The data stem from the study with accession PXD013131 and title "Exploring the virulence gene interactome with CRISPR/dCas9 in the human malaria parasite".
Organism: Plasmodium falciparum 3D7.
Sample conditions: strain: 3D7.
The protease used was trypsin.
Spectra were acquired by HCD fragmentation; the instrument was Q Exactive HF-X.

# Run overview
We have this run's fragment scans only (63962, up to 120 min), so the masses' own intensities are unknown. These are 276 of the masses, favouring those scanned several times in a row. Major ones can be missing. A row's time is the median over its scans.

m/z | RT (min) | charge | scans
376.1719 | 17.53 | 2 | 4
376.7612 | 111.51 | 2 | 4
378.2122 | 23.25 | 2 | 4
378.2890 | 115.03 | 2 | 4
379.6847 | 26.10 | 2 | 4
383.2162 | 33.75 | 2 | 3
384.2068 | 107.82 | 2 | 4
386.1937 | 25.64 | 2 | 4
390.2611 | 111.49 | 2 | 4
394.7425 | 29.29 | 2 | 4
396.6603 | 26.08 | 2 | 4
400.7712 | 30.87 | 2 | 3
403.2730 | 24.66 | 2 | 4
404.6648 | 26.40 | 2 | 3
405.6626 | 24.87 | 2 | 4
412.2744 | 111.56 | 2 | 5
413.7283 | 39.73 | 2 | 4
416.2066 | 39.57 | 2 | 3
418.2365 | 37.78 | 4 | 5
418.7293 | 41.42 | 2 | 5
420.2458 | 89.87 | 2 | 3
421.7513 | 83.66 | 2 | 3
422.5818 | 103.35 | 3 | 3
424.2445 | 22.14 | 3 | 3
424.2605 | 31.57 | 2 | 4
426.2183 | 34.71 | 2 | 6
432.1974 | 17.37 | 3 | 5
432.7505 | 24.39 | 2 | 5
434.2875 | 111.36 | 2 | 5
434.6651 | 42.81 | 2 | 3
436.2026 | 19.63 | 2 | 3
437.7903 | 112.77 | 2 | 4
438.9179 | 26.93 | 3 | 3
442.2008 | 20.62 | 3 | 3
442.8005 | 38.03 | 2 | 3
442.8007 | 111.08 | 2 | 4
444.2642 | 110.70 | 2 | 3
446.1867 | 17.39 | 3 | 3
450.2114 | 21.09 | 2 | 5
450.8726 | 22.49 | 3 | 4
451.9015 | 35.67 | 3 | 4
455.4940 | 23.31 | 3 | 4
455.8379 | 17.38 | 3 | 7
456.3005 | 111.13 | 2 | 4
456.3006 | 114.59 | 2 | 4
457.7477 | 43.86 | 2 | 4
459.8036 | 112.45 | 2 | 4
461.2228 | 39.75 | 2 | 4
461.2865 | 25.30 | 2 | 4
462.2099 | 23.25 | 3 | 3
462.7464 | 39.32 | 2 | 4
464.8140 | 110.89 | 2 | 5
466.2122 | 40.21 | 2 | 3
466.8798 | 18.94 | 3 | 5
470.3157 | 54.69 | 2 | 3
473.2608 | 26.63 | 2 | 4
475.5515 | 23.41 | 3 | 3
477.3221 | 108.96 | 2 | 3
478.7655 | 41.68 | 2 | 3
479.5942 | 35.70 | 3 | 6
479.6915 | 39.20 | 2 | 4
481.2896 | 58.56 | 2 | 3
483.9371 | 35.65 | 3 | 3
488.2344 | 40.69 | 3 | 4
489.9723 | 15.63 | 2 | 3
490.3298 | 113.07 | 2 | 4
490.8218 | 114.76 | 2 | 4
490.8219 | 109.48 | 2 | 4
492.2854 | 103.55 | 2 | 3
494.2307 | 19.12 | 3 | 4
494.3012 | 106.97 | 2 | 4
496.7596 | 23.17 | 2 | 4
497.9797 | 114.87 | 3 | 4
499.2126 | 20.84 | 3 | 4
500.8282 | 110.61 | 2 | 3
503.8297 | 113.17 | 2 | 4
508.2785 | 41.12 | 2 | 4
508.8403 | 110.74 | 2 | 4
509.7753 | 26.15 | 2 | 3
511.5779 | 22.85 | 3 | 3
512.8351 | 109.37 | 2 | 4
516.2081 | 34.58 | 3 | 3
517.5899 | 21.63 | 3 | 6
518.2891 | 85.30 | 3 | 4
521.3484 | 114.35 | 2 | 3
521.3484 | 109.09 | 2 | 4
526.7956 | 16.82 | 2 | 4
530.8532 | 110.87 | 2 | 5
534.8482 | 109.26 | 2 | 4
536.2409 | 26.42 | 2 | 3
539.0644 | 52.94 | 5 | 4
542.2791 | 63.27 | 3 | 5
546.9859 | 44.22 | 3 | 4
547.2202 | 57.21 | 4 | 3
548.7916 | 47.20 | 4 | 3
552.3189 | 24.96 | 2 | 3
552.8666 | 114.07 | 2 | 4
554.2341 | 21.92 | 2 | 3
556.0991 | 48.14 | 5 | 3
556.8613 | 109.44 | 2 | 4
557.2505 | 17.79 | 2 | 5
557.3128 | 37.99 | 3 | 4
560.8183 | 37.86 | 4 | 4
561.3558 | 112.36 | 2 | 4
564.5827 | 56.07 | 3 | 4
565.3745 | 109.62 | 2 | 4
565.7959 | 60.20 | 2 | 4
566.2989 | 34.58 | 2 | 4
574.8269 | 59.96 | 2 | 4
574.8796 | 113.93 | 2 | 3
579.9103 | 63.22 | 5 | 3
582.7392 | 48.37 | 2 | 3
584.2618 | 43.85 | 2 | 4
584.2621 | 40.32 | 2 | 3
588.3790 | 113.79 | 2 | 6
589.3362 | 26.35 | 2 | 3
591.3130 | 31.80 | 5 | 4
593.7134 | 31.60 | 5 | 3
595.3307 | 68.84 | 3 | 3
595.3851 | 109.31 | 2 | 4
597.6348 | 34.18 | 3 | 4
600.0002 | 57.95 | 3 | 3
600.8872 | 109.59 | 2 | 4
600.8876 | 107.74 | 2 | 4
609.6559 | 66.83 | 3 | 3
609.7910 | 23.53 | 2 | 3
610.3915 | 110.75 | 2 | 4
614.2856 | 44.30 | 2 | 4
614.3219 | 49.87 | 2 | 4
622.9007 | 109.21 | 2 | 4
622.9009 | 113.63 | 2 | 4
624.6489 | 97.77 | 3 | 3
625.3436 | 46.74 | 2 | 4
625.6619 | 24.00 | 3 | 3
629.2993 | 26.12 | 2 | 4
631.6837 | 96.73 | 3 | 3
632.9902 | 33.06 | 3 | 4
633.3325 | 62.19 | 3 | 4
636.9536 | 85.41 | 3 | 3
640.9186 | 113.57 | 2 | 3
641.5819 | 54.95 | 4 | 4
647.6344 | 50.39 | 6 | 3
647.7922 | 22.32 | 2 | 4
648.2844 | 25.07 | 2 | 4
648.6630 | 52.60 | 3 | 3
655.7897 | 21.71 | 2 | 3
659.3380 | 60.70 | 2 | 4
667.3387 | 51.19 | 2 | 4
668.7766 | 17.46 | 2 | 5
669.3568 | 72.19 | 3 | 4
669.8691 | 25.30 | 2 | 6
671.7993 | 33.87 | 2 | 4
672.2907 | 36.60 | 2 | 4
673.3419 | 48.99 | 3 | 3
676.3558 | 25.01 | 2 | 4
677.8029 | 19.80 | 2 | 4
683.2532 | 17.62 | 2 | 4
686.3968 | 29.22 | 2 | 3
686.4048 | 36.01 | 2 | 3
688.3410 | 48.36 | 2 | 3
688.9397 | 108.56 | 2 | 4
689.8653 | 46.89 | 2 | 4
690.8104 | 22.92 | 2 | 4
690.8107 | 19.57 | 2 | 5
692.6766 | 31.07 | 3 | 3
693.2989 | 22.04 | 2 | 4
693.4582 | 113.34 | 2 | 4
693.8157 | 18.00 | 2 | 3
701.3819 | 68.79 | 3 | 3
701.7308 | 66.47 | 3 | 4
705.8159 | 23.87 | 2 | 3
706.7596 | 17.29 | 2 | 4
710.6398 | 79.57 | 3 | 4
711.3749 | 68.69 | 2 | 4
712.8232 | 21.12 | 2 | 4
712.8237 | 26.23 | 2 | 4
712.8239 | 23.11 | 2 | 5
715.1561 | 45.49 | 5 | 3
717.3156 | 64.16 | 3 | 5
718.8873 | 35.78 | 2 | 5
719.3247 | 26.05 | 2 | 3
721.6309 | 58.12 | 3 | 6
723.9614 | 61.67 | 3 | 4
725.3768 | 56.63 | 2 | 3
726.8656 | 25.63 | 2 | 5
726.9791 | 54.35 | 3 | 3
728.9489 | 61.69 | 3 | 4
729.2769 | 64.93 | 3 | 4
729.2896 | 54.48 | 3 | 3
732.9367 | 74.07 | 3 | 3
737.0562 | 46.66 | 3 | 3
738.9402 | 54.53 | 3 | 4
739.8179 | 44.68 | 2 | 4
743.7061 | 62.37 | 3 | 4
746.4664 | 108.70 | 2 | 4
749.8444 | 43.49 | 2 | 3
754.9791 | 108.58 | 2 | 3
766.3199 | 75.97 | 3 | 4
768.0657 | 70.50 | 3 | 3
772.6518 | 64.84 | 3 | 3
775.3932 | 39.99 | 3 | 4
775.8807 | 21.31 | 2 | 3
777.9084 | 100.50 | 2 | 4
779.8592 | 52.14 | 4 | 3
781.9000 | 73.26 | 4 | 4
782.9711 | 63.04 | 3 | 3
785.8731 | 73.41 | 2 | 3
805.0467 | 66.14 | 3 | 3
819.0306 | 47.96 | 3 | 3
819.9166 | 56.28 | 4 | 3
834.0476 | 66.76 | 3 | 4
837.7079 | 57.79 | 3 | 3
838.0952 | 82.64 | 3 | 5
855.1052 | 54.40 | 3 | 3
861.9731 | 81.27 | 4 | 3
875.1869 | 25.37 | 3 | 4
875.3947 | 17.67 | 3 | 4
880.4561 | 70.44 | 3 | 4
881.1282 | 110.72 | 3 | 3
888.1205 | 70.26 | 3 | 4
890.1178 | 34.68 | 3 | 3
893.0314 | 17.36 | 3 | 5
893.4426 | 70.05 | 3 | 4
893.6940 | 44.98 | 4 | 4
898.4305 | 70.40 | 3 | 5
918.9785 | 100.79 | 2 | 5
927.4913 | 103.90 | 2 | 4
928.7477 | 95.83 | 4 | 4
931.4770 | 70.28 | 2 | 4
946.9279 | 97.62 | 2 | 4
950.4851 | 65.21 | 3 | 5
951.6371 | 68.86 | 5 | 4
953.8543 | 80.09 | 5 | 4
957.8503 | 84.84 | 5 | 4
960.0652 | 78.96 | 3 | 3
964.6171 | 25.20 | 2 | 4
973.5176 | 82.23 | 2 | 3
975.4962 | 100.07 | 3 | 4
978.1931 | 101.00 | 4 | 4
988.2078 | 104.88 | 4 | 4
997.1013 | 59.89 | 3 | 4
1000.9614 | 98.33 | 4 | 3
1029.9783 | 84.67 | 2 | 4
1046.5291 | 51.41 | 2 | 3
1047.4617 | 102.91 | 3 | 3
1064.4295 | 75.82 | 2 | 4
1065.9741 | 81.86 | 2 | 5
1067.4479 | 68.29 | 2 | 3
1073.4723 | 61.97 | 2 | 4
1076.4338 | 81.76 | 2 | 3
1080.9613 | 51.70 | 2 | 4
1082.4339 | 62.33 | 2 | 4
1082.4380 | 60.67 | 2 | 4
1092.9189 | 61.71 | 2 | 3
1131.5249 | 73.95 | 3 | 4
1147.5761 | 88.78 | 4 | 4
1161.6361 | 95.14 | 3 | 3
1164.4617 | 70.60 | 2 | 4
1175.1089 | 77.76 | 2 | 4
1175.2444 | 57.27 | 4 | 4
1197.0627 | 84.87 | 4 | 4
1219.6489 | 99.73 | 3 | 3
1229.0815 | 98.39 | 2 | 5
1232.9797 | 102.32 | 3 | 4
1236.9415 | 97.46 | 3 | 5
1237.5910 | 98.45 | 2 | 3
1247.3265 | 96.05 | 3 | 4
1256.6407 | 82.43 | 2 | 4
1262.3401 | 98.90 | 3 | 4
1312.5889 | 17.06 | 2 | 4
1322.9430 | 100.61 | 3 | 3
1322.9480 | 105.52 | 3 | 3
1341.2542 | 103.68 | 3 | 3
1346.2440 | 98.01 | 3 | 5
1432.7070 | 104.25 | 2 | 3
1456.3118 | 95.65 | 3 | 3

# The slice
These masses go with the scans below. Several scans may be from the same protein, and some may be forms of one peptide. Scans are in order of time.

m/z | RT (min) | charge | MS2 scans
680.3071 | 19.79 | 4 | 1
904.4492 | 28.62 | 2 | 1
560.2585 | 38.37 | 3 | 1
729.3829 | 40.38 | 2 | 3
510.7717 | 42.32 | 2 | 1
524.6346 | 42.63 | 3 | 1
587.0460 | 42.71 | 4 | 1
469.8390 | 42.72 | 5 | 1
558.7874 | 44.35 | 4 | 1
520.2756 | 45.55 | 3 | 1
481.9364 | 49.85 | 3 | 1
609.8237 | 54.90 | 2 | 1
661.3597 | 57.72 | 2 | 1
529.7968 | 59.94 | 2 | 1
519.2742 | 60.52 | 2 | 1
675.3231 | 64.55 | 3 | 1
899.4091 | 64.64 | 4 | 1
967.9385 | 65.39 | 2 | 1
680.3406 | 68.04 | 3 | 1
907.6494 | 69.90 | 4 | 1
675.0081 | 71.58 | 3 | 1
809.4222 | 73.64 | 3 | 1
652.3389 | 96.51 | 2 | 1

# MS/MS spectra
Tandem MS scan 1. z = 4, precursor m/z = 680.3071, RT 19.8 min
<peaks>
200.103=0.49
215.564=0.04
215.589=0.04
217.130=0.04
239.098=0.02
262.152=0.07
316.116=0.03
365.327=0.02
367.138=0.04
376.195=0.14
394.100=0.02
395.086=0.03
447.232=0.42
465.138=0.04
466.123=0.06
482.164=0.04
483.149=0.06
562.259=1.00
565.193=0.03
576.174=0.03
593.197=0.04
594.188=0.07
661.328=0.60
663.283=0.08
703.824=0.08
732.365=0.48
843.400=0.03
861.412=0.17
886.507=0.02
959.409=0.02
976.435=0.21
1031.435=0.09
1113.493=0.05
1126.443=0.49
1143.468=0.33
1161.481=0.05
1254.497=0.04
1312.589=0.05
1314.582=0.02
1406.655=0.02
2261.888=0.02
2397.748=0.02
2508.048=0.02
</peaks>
Assignments: no assignments
Suggested sequence: unknown

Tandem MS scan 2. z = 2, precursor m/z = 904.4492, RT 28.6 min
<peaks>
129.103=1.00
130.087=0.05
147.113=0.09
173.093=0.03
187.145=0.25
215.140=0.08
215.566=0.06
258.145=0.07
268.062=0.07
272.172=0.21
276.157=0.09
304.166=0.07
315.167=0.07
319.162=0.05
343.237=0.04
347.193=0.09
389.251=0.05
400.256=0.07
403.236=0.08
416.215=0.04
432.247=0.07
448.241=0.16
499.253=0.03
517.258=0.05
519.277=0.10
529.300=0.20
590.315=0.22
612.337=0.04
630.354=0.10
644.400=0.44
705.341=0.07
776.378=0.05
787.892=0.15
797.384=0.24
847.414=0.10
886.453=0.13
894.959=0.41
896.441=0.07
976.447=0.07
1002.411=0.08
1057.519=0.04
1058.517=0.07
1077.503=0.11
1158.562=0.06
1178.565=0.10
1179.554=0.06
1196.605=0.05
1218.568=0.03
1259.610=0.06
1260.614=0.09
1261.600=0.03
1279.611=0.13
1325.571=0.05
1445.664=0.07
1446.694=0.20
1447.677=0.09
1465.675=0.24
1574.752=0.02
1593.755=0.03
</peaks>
Assignments:
- y1 +K, 147.113
- y2 +E, 276.157
- y3 +A, 347.193
- y4 +T, 448.241
- y5 +A, 519.277
- y6 +A, 590.315
- y7 +D, 705.341
- y8 +A, 776.378
- y9 +A, 847.414
- y10 +E, 976.447
- y11 +T, 1077.503
- y12 +T, 1178.565
- y13 +T, 1279.611
- y15 +GE, 1465.675
- y16 +K, 1593.755
- y16²⁺, 797.384
- b2 +TL, 215.140
- b3 +K, 343.237
- b4 +G, 400.256
- b5 +E, 529.300
- b6 +T, 630.354
- b12, 1218.568
- y1-H2O, 129.103
- y1-NH3, 130.087
- y2-H2O, 258.145
- y13-H2O, 1261.600
- y15-H2O, 1447.677
- b6-H2O, 612.337
- a2, 187.145
- AT internal, 173.093
- KGE internal, 315.167
- KGET internal, 416.215
Suggested sequence: TLKGETTTEAADAATAEK
Probability: 75%

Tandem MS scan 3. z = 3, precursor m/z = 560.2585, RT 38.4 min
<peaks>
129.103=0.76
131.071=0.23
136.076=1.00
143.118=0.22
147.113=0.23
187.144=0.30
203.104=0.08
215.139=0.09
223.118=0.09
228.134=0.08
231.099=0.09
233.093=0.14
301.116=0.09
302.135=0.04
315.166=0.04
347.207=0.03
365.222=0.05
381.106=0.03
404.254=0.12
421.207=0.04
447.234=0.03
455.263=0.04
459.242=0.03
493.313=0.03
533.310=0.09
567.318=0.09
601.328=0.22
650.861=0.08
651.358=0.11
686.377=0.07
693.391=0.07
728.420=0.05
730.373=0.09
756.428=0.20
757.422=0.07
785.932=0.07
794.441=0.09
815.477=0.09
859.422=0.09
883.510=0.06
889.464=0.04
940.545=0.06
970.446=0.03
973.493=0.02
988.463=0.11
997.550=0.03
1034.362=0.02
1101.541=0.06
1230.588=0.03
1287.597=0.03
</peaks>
Assignments:
- y1 +K, 147.113
- y3 +KE, 404.254
- y4 +Y, 567.318
- y5 +Y, 730.373
- y6 +E, 859.422
- y7 +E, 988.463
- y8 +L, 1101.541
- y9 +E, 1230.588
- y10 +G, 1287.597
- y1-H2O, 129.103
- y6-H2O²⁺, 421.207
- y7-H2O, 970.446
- NGE internal, 301.116
- immonium Y, 136.076
Suggested sequence: YNNGELEEYYKEK
Probability: 99%
Likely also present: STIKPATGIAVGFNSGHVVTKR [z=4] - b8 756.428, y8 883.510, b10 940.545, y9 997.550

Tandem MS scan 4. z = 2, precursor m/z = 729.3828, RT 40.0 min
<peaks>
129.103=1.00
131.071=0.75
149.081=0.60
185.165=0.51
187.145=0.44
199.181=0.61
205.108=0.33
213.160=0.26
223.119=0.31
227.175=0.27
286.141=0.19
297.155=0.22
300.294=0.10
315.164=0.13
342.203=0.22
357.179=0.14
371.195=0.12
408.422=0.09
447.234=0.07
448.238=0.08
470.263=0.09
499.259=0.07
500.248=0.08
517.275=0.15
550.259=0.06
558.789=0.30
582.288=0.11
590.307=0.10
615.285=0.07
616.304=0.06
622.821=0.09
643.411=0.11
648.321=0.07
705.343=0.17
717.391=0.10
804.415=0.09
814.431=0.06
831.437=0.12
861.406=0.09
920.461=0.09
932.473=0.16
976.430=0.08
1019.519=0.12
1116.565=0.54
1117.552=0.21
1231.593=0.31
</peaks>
Assignments:
- y4, 517.275
- y6 +SL, 717.391
- y7 +N, 831.437
- y8 +T, 932.473
- y9 +S, 1019.519
- y10 +P, 1116.565
- y10²⁺, 558.789
- y11 +D, 1231.593
- y11²⁺, 616.304
- b2 +IL, 227.175
- b3 +D, 342.203
- y1-H2O, 129.103
- y4-NH3, 500.248
- a2, 199.181
- PST internal, 286.141
Suggested sequence: ILDPSTNSLQQNK
Probability: 99%

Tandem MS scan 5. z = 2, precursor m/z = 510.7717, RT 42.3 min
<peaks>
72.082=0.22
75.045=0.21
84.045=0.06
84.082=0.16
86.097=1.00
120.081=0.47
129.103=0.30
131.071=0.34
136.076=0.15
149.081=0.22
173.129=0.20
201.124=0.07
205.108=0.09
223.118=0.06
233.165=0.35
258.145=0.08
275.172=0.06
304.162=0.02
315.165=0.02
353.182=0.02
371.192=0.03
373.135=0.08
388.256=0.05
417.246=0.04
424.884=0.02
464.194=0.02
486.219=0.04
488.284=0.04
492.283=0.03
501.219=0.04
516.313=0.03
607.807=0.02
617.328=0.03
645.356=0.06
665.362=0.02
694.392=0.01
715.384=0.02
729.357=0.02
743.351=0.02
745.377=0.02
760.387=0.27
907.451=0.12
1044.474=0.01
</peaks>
Assignments:
- y2 +QK, 275.172
- y3 +L, 388.256
- y4 +Q, 516.313
- y5 +E, 645.356
- y6 +D, 760.387
- y7 +F, 907.451
- y1-H2O, 129.103
- y2-NH3, 258.145
- y6-NH3, 743.351
- a2, 233.165
- EQL-H2O internal, 353.182
- EQL internal, 371.192
- DEQ internal, 373.135
- DEQL internal, 486.219
- immonium E-H2O, 84.045
- immonium K-NH3, 84.082
- immonium L/I, 86.097
- immonium F, 120.081
Suggested sequence: LFDEQLQK
Probability: 98%

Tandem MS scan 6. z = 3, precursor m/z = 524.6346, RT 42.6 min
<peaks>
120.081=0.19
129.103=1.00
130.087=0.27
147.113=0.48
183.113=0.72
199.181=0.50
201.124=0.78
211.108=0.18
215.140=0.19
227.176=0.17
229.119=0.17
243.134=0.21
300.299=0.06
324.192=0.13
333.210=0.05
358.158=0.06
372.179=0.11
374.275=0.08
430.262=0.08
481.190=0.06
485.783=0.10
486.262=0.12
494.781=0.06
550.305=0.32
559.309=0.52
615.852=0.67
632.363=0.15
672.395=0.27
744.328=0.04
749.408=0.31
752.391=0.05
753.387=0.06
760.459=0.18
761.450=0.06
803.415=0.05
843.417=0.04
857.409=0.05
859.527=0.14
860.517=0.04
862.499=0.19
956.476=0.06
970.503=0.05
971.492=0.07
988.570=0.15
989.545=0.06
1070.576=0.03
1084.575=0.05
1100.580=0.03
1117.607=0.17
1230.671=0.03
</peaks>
Assignments:
- y1 +K, 147.113
- y3 +VK, 374.275
- y5 +EE, 632.363
- y6 +K, 760.459
- y7 +V, 859.527
- y8 +E, 988.570
- y9 +E, 1117.607
- y9²⁺, 559.309
- y10²⁺ +I, 615.852
- y11²⁺ +I, 672.395
- b2 +EV, 229.119
- y1-H2O, 129.103
- y1-NH3, 130.087
- y8-H2O²⁺, 485.783
- y9-NH3, 1100.580
- y9-H2O²⁺, 550.305
- b2-H2O, 211.108
- b3-H2O, 324.192
- a2, 201.124
- II-CO internal, 199.181
- IE-CO internal, 215.140
- II internal, 227.176
- IE internal, 243.134
- IEE internal, 372.179
Suggested sequence: EVIIEEVKEEVKK
Probability: 99%

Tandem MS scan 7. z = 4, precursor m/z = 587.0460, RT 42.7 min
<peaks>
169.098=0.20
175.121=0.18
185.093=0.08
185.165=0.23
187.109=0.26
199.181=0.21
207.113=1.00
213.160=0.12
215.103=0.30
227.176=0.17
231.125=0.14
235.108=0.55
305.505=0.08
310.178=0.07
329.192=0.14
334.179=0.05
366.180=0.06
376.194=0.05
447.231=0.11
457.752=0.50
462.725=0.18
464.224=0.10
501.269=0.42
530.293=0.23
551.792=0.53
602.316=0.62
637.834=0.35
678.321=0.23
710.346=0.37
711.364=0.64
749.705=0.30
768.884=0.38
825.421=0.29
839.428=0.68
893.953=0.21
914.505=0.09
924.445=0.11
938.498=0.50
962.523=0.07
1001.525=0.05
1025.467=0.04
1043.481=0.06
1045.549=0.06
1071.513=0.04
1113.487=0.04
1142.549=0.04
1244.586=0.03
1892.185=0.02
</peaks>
Assignments:
- y1 +R, 175.121
- y3 +PG, 329.192
- y9, 914.505
- y9²⁺, 457.752
- y9³⁺, 305.505
- y10 +S, 1001.525
- y10²⁺, 501.269
- y11²⁺ +T, 551.792
- y12²⁺ +T, 602.316
- y13²⁺ +A, 637.834
- y14²⁺ +F, 711.364
- y15²⁺ +D, 768.884
- y16²⁺ +I, 825.421
- y17²⁺ +H, 893.953
- b2 +VD, 215.103
- b8, 924.445
- b8²⁺, 462.725
- b9 +F, 1071.513
- b10 +A, 1142.549
- b6-H2O, 678.321
- a2, 187.109
- SP internal, 185.093
- HID internal, 366.180
Suggested sequence: VDSEKHIDFATTSPFGGARPGR
Probability: 99%

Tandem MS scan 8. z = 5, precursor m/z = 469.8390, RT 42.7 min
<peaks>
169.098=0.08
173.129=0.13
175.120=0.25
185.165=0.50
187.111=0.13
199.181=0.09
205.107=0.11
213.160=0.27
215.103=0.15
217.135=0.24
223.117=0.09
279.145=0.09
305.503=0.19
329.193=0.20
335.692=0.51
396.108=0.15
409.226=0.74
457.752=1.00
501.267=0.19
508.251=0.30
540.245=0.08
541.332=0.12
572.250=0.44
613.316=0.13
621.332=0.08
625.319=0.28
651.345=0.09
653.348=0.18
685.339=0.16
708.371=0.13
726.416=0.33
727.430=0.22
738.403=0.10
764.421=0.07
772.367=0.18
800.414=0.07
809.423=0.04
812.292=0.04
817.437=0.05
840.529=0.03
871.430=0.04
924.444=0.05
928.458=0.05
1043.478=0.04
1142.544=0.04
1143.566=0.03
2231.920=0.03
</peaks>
The same neutral mass as scan 7, in a different charge state and at about the same time. Recurring here: scan 7's b2, b8, b10, y1, y3, y9²⁺, y9³⁺ and y10²⁺.
Assignments:
- y1 +R, 175.120
- y3 +PG, 329.193
- y7²⁺, 335.692
- y8 +F, 817.437
- y8²⁺, 409.226
- y9²⁺ +P, 457.752
- y9³⁺, 305.503
- y10²⁺ +S, 501.267
- b2 +VD, 215.103
- b7, 809.423
- b8 +D, 924.444
- b10 +FA, 1142.544
- y7-NH3, 653.348
- y8-NH3, 800.414
- a2, 187.111
Suggested sequence: VDSEKHIDFATTSPFGGARPGR
Probability: 90%

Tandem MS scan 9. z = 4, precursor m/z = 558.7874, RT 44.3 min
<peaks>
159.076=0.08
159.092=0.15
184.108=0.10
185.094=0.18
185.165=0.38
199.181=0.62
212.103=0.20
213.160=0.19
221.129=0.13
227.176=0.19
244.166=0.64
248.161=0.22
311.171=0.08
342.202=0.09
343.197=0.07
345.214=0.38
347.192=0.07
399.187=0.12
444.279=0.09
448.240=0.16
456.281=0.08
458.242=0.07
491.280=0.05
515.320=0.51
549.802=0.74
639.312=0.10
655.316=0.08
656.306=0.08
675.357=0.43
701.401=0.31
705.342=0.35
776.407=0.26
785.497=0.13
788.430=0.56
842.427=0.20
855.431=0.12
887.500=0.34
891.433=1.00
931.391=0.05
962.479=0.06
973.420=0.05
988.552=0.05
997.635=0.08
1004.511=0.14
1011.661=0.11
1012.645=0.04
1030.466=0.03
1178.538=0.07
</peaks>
Assignments:
- y2 +TK, 248.161
- y4 +KD, 491.280
- y8, 962.479
- y10 +SE, 1178.538
- y11²⁺ +V, 639.312
- b3 +KDV, 343.197
- b4 +I, 456.281
- b7 +EQE, 842.427
Suggested sequence: KDVIEQEIVSEEVNEKDTK
Probability: 90%
Likely also present: QTVSWAVTPK [z=2] - y2 244.166, y3 345.214, y4 444.279, y5 515.320, y6 701.401, y7 788.430, y8 887.500, y9 988.552

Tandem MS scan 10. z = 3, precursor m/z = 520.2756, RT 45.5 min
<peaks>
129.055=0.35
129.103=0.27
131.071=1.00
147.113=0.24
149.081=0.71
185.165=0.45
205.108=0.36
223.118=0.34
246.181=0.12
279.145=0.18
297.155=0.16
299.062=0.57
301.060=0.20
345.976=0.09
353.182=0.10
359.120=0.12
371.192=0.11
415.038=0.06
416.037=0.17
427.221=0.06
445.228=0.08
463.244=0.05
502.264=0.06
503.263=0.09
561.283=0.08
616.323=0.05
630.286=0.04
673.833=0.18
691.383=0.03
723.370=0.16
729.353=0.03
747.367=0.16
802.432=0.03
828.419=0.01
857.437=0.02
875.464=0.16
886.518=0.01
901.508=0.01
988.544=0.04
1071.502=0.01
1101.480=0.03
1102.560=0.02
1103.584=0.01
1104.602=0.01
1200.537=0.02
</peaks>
Assignments:
- y1 +K, 147.113
- y2 +V, 246.181
- y5 +GEE, 561.283
- y6 +W, 747.367
- y7 +K, 875.464
- y8 +I, 988.544
- y10²⁺ +EN, 616.323
- y11²⁺ +D, 673.833
- y12²⁺ +V, 723.370
- y1-H2O, 129.103
- y6-H2O, 729.353
- a2, 185.165
- DEN internal, 359.120
Suggested sequence: IVDENIKWGEEVK
Probability: 99%

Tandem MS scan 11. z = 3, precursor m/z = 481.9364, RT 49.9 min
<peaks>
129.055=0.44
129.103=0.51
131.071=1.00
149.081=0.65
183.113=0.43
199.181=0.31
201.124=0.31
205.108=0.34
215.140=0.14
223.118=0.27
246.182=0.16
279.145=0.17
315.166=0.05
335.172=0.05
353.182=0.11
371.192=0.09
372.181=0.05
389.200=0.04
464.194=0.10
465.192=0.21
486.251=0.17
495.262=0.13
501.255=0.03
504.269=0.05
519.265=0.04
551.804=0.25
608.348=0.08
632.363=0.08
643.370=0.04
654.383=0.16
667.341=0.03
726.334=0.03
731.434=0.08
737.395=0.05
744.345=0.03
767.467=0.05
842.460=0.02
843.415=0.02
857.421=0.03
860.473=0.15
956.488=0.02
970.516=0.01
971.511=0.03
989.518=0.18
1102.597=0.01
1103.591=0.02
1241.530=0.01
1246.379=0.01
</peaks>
Compared with scan 6, this peptide measures about 128.09 Da lighter. Shifted by that mass: scan 6's y3 to 246.182 (y2 here), y5 to 504.269 (y4 here), y6 to 632.363 (y5 here), y7 to 731.434 (y6 here), y8 to 860.473 (y7 here).
Assignments:
- y2 +VK, 246.182
- y4 +EE, 504.269
- y5 +K, 632.363
- y6 +V, 731.434
- y7 +E, 860.473
- y8 +E, 989.518
- y8²⁺, 495.262
- y9 +I, 1102.597
- y9²⁺, 551.804
- y10²⁺ +I, 608.348
- y1-H2O, 129.103
- y7-H2O, 842.460
- y8-H2O, 971.511
- a2, 201.124
Suggested sequence: EVIIEEVKEEVK
Probability: 99%

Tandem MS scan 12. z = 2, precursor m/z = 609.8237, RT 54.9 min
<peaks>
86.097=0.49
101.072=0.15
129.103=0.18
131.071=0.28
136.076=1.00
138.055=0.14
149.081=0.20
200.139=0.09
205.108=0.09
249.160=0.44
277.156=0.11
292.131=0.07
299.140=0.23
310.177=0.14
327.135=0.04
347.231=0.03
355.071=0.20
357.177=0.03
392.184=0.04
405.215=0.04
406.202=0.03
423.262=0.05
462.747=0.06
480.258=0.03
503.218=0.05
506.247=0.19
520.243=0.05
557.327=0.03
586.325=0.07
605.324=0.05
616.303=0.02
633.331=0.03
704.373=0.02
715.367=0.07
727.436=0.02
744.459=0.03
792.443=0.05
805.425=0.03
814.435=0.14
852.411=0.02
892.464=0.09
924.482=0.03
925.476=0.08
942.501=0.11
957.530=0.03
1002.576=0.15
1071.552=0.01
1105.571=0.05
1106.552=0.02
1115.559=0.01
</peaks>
Assignments:
- y2 +YK, 310.177
- y3 +I, 423.262
- y4 +Y, 586.325
- y5 +E, 715.367
- y6 +V, 814.435
- y7 +Q, 942.501
- y8 +Y, 1105.571
- b2 +LY, 277.156
- b3 +Q, 405.215
- b5 +VE, 633.331
- y1-H2O, 129.103
- y7-H2O, 924.482
- y7-NH3, 925.476
- y7-H2O²⁺, 462.747
- b5-NH3, 616.303
- a2, 249.160
- YQ internal, 292.131
- QVE internal, 357.177
- VEY internal, 392.184
- EYI internal, 406.202
- YQVE internal, 520.243
- immonium L/I, 86.097
- immonium Q, 101.072
- immonium Y, 136.076
Suggested sequence: LYQVEYIYK
Probability: 99%

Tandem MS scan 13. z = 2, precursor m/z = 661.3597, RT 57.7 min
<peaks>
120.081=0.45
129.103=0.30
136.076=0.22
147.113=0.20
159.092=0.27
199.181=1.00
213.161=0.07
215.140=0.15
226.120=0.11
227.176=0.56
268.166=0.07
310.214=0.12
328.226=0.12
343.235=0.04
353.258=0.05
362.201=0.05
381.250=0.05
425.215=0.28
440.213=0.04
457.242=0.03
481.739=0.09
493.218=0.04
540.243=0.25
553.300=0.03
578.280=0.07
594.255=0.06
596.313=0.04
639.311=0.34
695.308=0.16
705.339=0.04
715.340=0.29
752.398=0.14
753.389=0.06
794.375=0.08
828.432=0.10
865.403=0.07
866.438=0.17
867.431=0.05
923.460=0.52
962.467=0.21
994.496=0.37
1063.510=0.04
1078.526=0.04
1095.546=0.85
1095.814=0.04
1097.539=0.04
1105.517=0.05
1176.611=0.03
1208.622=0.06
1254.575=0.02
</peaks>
Assignments:
- y3 +SYR, 425.215
- y4 +D, 540.243
- y5 +V, 639.311
- y6 +L, 752.398
- y7 +N, 866.438
- y8 +G, 923.460
- y9 +A, 994.496
- y10 +T, 1095.546
- y11 +L, 1208.622
- b2 +IL, 227.176
- b3 +T, 328.226
- y10-NH3, 1078.526
- b3-H2O, 310.214
- b4-H2O, 381.250
- b6-NH3, 553.300
- a2, 199.181
- LV internal, 213.161
- LT internal, 215.140
- immonium Y, 136.076
Suggested sequence: ILTAGNLVDSYR
Probability: 99%

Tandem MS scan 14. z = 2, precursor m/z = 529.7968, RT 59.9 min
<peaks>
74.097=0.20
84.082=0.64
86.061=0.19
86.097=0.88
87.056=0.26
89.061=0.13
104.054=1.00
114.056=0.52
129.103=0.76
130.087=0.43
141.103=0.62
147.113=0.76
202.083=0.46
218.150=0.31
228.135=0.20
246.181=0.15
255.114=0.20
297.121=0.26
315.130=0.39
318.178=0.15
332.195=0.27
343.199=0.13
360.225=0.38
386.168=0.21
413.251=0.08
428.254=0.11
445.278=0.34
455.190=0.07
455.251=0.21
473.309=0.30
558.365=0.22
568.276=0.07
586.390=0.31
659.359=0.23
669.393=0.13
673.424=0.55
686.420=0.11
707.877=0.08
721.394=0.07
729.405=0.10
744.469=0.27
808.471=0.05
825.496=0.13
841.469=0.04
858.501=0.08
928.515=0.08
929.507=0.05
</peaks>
Assignments:
- y1 +K, 147.113
- y2 +V, 246.181
- y3 +N, 360.225
- y4 +L, 473.309
- y5 +L, 586.390
- y6 +S, 673.424
- y7 +A, 744.469
- y8 +N, 858.501
- b1 +[Acetyl]-A, 114.056
- b3 +SN, 315.130
- b4 +A, 386.168
- y1-H2O, 129.103
- y1-NH3, 130.087
- y3-NH3, 343.199
- y8-NH3, 841.469
- y9-NH3, 928.515
- b3-H2O, 297.121
- b5-H2O, 455.190
- b6-H2O, 568.276
- a1, 86.061
- SN internal, 202.083
- LN internal, 228.135
- SLLN internal, 428.254
- immonium K-NH3, 84.082
- immonium L/I, 86.097
- immonium N, 87.056
Suggested sequence: [Acetyl]-ASNASLLNVK
Probability: 99%

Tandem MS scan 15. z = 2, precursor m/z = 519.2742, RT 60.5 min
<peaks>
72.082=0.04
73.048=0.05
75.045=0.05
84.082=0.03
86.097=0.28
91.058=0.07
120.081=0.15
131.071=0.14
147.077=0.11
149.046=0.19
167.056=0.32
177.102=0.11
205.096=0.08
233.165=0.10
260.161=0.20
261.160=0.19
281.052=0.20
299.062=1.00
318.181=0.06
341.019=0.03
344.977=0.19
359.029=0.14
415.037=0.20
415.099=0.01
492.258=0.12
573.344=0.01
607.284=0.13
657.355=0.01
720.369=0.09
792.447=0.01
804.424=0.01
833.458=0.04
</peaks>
Assignments:
- y4, 492.258
- y5 +D, 607.284
- y6 +L, 720.369
- y7 +I, 833.458
- b2 +GF, 205.096
- b3 +I, 318.181
- a2, 177.102
- immonium L/I, 86.097
- immonium F, 120.081
Suggested sequence: GFILDGYPR
Probability: 99%

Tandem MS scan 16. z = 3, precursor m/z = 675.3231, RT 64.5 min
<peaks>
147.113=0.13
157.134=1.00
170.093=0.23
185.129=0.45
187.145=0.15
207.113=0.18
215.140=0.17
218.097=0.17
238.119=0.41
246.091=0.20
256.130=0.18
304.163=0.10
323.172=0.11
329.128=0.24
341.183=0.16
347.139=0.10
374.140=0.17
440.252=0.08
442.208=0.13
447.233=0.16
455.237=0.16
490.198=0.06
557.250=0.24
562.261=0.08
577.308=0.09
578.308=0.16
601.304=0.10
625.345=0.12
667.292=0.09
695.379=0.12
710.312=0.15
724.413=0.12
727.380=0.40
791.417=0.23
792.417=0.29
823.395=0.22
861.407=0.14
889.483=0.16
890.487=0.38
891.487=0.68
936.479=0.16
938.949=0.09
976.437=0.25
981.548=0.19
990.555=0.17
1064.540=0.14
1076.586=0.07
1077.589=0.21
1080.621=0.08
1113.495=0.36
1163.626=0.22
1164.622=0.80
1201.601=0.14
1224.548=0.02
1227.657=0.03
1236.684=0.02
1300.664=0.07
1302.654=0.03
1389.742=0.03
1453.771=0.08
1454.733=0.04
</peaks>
Assignments:
- y2 +ER, 304.163
- y5 +NYE, 710.312
- y6 +L, 823.395
- y7 +I, 936.479
- y8 +Q, 1064.540
- y9 +H, 1201.601
- y9²⁺, 601.304
- y10 +V, 1300.664
- y15²⁺, 938.949
- a2, 207.113
Suggested sequence: FSEM[Oxidation]NVVHQILNYEER
Probability: 90%
Likely also present: NMTIIPEM[Oxidation]VGSIVAVHNGK [z=3] - y1 147.113, b2 246.091, b3 347.139, y4 455.237, y6 625.345, y7 724.413, y10 981.548, y11 1080.621, y12 1227.657, b12 1302.654

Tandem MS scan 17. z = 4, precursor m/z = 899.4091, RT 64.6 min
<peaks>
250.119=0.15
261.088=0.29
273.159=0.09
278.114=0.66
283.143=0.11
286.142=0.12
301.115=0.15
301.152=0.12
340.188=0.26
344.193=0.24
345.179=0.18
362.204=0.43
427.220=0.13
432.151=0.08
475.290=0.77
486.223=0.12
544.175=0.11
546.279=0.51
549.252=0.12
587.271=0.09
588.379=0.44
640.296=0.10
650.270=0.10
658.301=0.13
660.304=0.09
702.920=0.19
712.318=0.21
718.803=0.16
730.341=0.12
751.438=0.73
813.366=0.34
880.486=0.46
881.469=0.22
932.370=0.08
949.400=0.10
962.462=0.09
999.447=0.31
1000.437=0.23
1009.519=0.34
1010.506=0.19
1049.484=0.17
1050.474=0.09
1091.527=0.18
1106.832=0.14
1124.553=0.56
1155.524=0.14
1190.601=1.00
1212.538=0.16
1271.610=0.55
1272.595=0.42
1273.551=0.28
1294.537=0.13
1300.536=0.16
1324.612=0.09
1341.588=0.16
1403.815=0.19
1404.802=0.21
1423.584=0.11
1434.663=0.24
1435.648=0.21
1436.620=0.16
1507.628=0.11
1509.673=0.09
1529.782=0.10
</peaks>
Assignments:
- y3 +QSK, 362.204
- y4 +I, 475.290
- y5 +I, 588.379
- y6 +Y, 751.438
- y7 +E, 880.486
- y8 +E, 1009.519
- y9 +D, 1124.553
- y10 +F, 1271.610
- y11 +Y, 1434.663
- y24³⁺, 1049.484
- b2 +YN, 278.114
- b8, 949.400
- y3-H2O, 344.193
- y3-NH3, 345.179
- b2-NH3, 261.088
- b4-NH3, 432.151
- b8-NH3, 932.370
- a2, 250.119
- NGE internal, 301.115
Suggested sequence: YNNGELEEYYKEKQNEEYFDEEYIIQSK
Probability: 90%

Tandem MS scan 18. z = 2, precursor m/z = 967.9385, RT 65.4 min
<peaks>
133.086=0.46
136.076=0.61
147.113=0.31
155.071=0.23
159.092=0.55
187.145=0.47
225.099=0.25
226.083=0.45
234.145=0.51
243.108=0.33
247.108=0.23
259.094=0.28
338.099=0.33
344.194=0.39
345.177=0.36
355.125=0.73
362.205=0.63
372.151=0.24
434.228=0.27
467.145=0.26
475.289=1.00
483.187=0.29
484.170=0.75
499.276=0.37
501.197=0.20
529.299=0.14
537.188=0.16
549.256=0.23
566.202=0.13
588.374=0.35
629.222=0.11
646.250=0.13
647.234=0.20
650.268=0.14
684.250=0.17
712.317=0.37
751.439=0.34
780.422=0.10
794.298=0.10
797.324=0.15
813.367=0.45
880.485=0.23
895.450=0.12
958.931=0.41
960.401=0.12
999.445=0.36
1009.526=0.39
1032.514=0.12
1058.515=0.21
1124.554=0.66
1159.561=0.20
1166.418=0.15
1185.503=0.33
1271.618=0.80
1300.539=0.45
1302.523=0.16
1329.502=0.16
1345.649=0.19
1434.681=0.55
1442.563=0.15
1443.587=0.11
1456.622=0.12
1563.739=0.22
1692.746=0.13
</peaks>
Compared with scan 17, the neutral mass is about 1659.74 Da lighter. Recurring here: that scan's y4, y5, y6, y7, y8, y9, y10 and y11.
Assignments:
- y1 +K, 147.113
- y2 +S, 234.145
- y3 +Q, 362.205
- y4 +I, 475.289
- y5 +I, 588.374
- y6 +Y, 751.439
- y7 +E, 880.485
- y8 +E, 1009.526
- y9 +D, 1124.554
- y10 +F, 1271.618
- y11 +Y, 1434.681
- y12 +E, 1563.739
- y13 +E, 1692.746
- b2 +QN, 243.108
- b3 +E, 372.151
- b4 +E, 501.197
- y3-H2O, 344.194
- y3-NH3, 345.177
- b2-H2O, 225.099
- b2-NH3, 226.083
- b3-NH3, 355.125
- b4-H2O, 483.187
- b4-NH3, 484.170
- b5-H2O, 646.250
- b5-NH3, 647.234
- b6-NH3, 794.298
- b9-H2O, 1166.418
- b10-H2O, 1329.502
- b11-H2O, 1442.563
- b11-NH3, 1443.587
- precursor-H2O²⁺, 958.931
- EE internal, 259.094
- DEEY internal, 537.188
- immonium Y, 136.076
Suggested sequence: QNEEYFDEEYIIQSK
Probability: 99%

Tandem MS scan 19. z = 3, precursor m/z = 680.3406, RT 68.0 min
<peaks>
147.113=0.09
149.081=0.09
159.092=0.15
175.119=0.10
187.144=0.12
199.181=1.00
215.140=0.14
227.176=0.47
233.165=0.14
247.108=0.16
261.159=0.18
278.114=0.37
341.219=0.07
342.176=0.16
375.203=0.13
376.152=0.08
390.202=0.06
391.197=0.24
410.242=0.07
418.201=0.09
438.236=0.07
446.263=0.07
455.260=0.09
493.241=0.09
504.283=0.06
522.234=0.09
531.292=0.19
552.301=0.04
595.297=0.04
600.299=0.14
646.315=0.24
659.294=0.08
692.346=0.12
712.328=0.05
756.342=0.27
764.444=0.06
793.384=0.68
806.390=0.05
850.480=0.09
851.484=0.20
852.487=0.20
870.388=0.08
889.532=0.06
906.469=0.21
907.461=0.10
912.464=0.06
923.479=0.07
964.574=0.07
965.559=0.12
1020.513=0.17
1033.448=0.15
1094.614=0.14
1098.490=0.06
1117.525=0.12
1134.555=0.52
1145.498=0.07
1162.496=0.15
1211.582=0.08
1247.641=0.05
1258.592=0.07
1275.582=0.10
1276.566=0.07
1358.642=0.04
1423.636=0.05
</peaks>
Assignments:
- y1 +K, 147.113
- y2 +N, 261.159
- y3 +N, 375.203
- y4 +M[Oxidation], 522.234
- y5 +H, 659.294
- y6 +P, 756.342
- y7 +N, 870.388
- y8 +Y, 1033.448
- y9 +E, 1162.496
- y10 +L, 1275.582
- b2 +IL, 227.176
- b4 +YN, 504.283
- b6 +LF, 764.444
- y5-CH4SO, 595.297
- y6-CH4SO, 692.346
- y7-CH4SO, 806.390
- y10-CH4SO, 1211.582
- y11-CH4SO, 1358.642
- a2, 199.181
- FLE internal, 390.202
- LYN internal, 391.197
Suggested sequence: ILYNLFLEYNPHM[Oxidation]NNK
Probability: 99%
Likely also present: IINNLFDINER [z=2] - y1 175.119, b3 341.219, b4 455.260, y4 531.292, y5 646.315, y6 793.384, y7 906.469, y8 1020.513, y9 1134.555, y10 1247.641

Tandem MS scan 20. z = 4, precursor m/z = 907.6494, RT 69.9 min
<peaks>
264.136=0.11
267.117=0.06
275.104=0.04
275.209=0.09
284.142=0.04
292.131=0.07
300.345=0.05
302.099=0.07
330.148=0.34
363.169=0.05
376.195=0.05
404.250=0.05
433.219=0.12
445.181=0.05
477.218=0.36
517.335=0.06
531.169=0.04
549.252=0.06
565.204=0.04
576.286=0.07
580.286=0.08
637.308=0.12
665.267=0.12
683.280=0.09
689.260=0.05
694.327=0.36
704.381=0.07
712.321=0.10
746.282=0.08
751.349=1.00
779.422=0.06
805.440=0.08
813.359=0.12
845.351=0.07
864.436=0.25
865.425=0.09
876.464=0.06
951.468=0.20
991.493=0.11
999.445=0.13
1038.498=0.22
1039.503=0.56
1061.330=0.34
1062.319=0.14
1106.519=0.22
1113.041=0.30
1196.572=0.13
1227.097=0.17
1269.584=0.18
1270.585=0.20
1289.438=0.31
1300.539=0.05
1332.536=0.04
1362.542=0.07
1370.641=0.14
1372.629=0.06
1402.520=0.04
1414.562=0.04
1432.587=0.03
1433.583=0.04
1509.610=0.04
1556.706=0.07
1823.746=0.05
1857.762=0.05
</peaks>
Assignments:
- y2 +KK, 275.209
- y3 +E, 404.250
- y4 +L, 517.335
- y19²⁺, 1039.503
- y20²⁺ +F, 1113.041
- y22²⁺ +DL, 1227.097
- b11, 1061.330
- b13 +ID, 1289.438
- b14 +L, 1402.520
Suggested sequence: AAGGDDDDDNDIDLFGDDDDNTKDSASNLLLEKK as its M+1 isotope
Probability: 60%

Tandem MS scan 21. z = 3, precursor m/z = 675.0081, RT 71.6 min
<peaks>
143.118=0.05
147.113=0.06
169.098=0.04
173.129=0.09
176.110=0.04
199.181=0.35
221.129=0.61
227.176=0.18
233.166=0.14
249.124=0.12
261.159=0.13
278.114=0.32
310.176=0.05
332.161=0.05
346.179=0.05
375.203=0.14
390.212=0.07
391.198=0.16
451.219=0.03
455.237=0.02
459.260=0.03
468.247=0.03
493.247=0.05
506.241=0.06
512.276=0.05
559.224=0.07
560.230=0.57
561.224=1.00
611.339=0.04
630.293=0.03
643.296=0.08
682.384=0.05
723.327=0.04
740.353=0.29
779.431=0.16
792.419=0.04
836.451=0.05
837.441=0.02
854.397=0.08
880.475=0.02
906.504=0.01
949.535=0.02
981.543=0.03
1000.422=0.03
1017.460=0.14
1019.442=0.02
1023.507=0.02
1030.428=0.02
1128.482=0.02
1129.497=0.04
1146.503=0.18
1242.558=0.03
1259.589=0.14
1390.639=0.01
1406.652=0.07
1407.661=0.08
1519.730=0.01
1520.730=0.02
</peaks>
Compared with scan 19, this peptide measures about 16.00 Da lighter. The peaks in common include scan 19's b2, y1, y2 and y3. Moved by the same mass: scan 19's y4 to 506.241, y5 to 643.296, y6 to 740.353, y7 to 854.397, y8 to 1017.460.
Assignments:
- y1 +K, 147.113
- y2 +N, 261.159
- y3 +N, 375.203
- y4 +M, 506.241
- y5 +H, 643.296
- y6 +P, 740.353
- y7 +N, 854.397
- y8 +Y, 1017.460
- y9 +E, 1146.503
- y10 +L, 1259.589
- y10²⁺, 630.293
- y11 +F, 1406.652
- y12 +L, 1519.730
- b2 +IL, 227.176
- y6-NH3, 723.327
- y9-H2O, 1128.482
- y10-NH3, 1242.558
- a2, 199.181
- LYN internal, 391.198
- y11+i, 1407.661
- y12+i, 1520.730
Suggested sequence: ILYNLFLEYNPHMNNK
Probability: 99%

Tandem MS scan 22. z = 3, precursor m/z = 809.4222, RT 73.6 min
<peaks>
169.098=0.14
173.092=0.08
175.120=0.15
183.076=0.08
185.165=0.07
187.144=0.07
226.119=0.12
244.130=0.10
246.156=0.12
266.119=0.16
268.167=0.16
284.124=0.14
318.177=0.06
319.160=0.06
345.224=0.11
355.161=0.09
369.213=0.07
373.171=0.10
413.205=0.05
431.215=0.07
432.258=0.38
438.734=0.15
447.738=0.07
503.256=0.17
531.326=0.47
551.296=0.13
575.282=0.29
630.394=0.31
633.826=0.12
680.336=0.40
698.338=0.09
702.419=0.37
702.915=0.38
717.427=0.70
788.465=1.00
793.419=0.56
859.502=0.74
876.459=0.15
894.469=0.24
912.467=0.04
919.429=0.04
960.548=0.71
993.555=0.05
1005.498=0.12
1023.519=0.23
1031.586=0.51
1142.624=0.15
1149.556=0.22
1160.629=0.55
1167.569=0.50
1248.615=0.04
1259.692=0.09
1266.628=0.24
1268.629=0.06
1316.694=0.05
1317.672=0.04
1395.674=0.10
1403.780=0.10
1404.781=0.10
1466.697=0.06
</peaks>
Assignments:
- y1 +R, 175.120
- y9, 1031.586
- y10 +E, 1160.629
- y11 +V, 1259.692
- b9, 1167.569
- b10 +V, 1266.628
- b10²⁺, 633.826
- b11 +E, 1395.674
- b11²⁺, 698.338
- y10-H2O, 1142.624
- b9-H2O, 1149.556
- b9-H2O²⁺, 575.282
- b10-H2O, 1248.615
Suggested sequence: ENAFDIK[Carboxymethyl]YKVETFLGDLIPR
Probability: 15%
Competing matches: ENAFDIKYK[Carboxymethyl]VETFLGDLIPR, 15%
The site of the modification is ambiguous.

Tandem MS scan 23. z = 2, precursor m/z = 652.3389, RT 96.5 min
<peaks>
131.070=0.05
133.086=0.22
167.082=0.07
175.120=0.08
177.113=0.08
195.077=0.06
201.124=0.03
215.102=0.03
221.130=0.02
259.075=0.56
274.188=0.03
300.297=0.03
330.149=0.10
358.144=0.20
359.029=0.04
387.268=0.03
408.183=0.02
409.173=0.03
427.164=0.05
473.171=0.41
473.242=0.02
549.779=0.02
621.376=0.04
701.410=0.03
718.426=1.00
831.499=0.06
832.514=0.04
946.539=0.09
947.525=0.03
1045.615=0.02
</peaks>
Assignments:
- y1 +R, 175.120
- y2 +V, 274.188
- y3 +L, 387.268
- y5 +SF, 621.376
- y6 +P, 718.426
- y8 +DI, 946.539
- y9 +V, 1045.615
- b2 +[Gln->pyro-Glu]-QM[Oxidation], 259.075
- b3 +V, 358.144
- b4 +D, 473.171
- b2-CH4SO, 195.077
- b4-CH4SO, 409.173
- a3, 330.149
- VD internal, 215.102
Suggested sequence: [Gln->pyro-Glu]-QM[Oxidation]VDIPSFLVR
Probability: 99%

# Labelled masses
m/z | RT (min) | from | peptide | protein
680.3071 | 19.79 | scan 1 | not assigned | -
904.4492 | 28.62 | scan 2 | TLKGETTTEAADAATAEK (uncertain) | -
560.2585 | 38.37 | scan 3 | YNNGELEEYYKEK | Mature parasite-infected erythrocyte surface antigen (Q8I492)
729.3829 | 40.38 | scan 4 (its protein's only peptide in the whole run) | ILDPSTNSLQQNK | phosphoinositide 5-phosphatase (Q8IC15) (rests on one peptide)
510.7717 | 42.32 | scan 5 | LFDEQLQK | APE1
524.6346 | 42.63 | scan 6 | EVIIEEVKEEVKK | Mature parasite-infected erythrocyte surface antigen (Q8I492)
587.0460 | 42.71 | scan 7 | VDSEKHIDFATTSPFGGARPGR | 40S ribosomal protein S9, putative (Q8I3R0)
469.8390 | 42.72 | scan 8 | VDSEKHIDFATTSPFGGARPGR | 40S ribosomal protein S9, putative (Q8I3R0)
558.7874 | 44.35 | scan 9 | KDVIEQEIVSEEVNEKDTK | Mature parasite-infected erythrocyte surface antigen (Q8I492)
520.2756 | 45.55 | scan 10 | IVDENIKWGEEVK | Elongation factor 1-beta (Q8I320)
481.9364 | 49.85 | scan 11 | EVIIEEVKEEVK | Mature parasite-infected erythrocyte surface antigen (Q8I492)
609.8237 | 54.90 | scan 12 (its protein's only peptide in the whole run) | LYQVEYIYK | Proteasome subunit alpha type-3, putative (O77396) (rests on one peptide)
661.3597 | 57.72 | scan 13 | ILTAGNLVDSYR | APE1
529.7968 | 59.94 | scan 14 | [Acetyl]-ASNASLLNVK | Elongation factor 1-beta (Q8I320)
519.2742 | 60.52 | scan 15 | GFILDGYPR | AK1
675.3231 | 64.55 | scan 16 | FSEM[Oxidation]NVVHQILNYEER | Mature parasite-infected erythrocyte surface antigen (Q8I492)
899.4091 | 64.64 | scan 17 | YNNGELEEYYKEKQNEEYFDEEYIIQSK | Mature parasite-infected erythrocyte surface antigen (Q8I492)
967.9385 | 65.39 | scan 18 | QNEEYFDEEYIIQSK | Mature parasite-infected erythrocyte surface antigen (Q8I492)
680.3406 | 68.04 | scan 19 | ILYNLFLEYNPHM[Oxidation]NNK | Mature parasite-infected erythrocyte surface antigen (Q8I492)
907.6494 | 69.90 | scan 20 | AAGGDDDDDNDIDLFGDDDDNTKDSASNLLLEKK as its M+1 isotope (uncertain) | Elongation factor 1-beta (Q8I320), if the peptide is right
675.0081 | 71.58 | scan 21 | ILYNLFLEYNPHMNNK | Mature parasite-infected erythrocyte surface antigen (Q8I492)
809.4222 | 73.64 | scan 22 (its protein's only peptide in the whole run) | ENAFDIK[Carboxymethyl]YKVETFLGDLIPR (only a guess) | Erythrocyte membrane protein 1 (A3R6S1), if the peptide is right (rests on one peptide)
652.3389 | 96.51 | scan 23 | [Gln->pyro-Glu]-QM[Oxidation]VDIPSFLVR | 40S ribosomal protein S9, putative (Q8I3R0)

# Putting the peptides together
- Scans 3, 6, 9, 11, 16, 17, 18, 19 and 21: 8 peptides of Mature parasite-infected erythrocyte surface antigen (PF3D7_0500800, Q8I492). These scans cover residues 1124-1136, 1156-1174, 1290-1317, 1356-1371 and 1380-1395 of its 1434 residues.
- Scans 5 and 13: 2 peptides of DNA-(apurinic or apyrimidinic site) endonuclease (APE1, O97240). These scans cover residues 449-456 and 519-530 of its 617 residues.
- Scans 7, 8 and 23: 2 peptides of 40S ribosomal protein S9, putative (PF3D7_0520000, Q8I3R0). These scans cover residues 139-171 of its 189 residues.
- Scans 10 and 14: 2 peptides of Elongation factor 1-beta (PF3D7_0913200, Q8I320). These scans cover residues 2-11 and 180-192 of its 276 residues. Scan 20 may belong here too.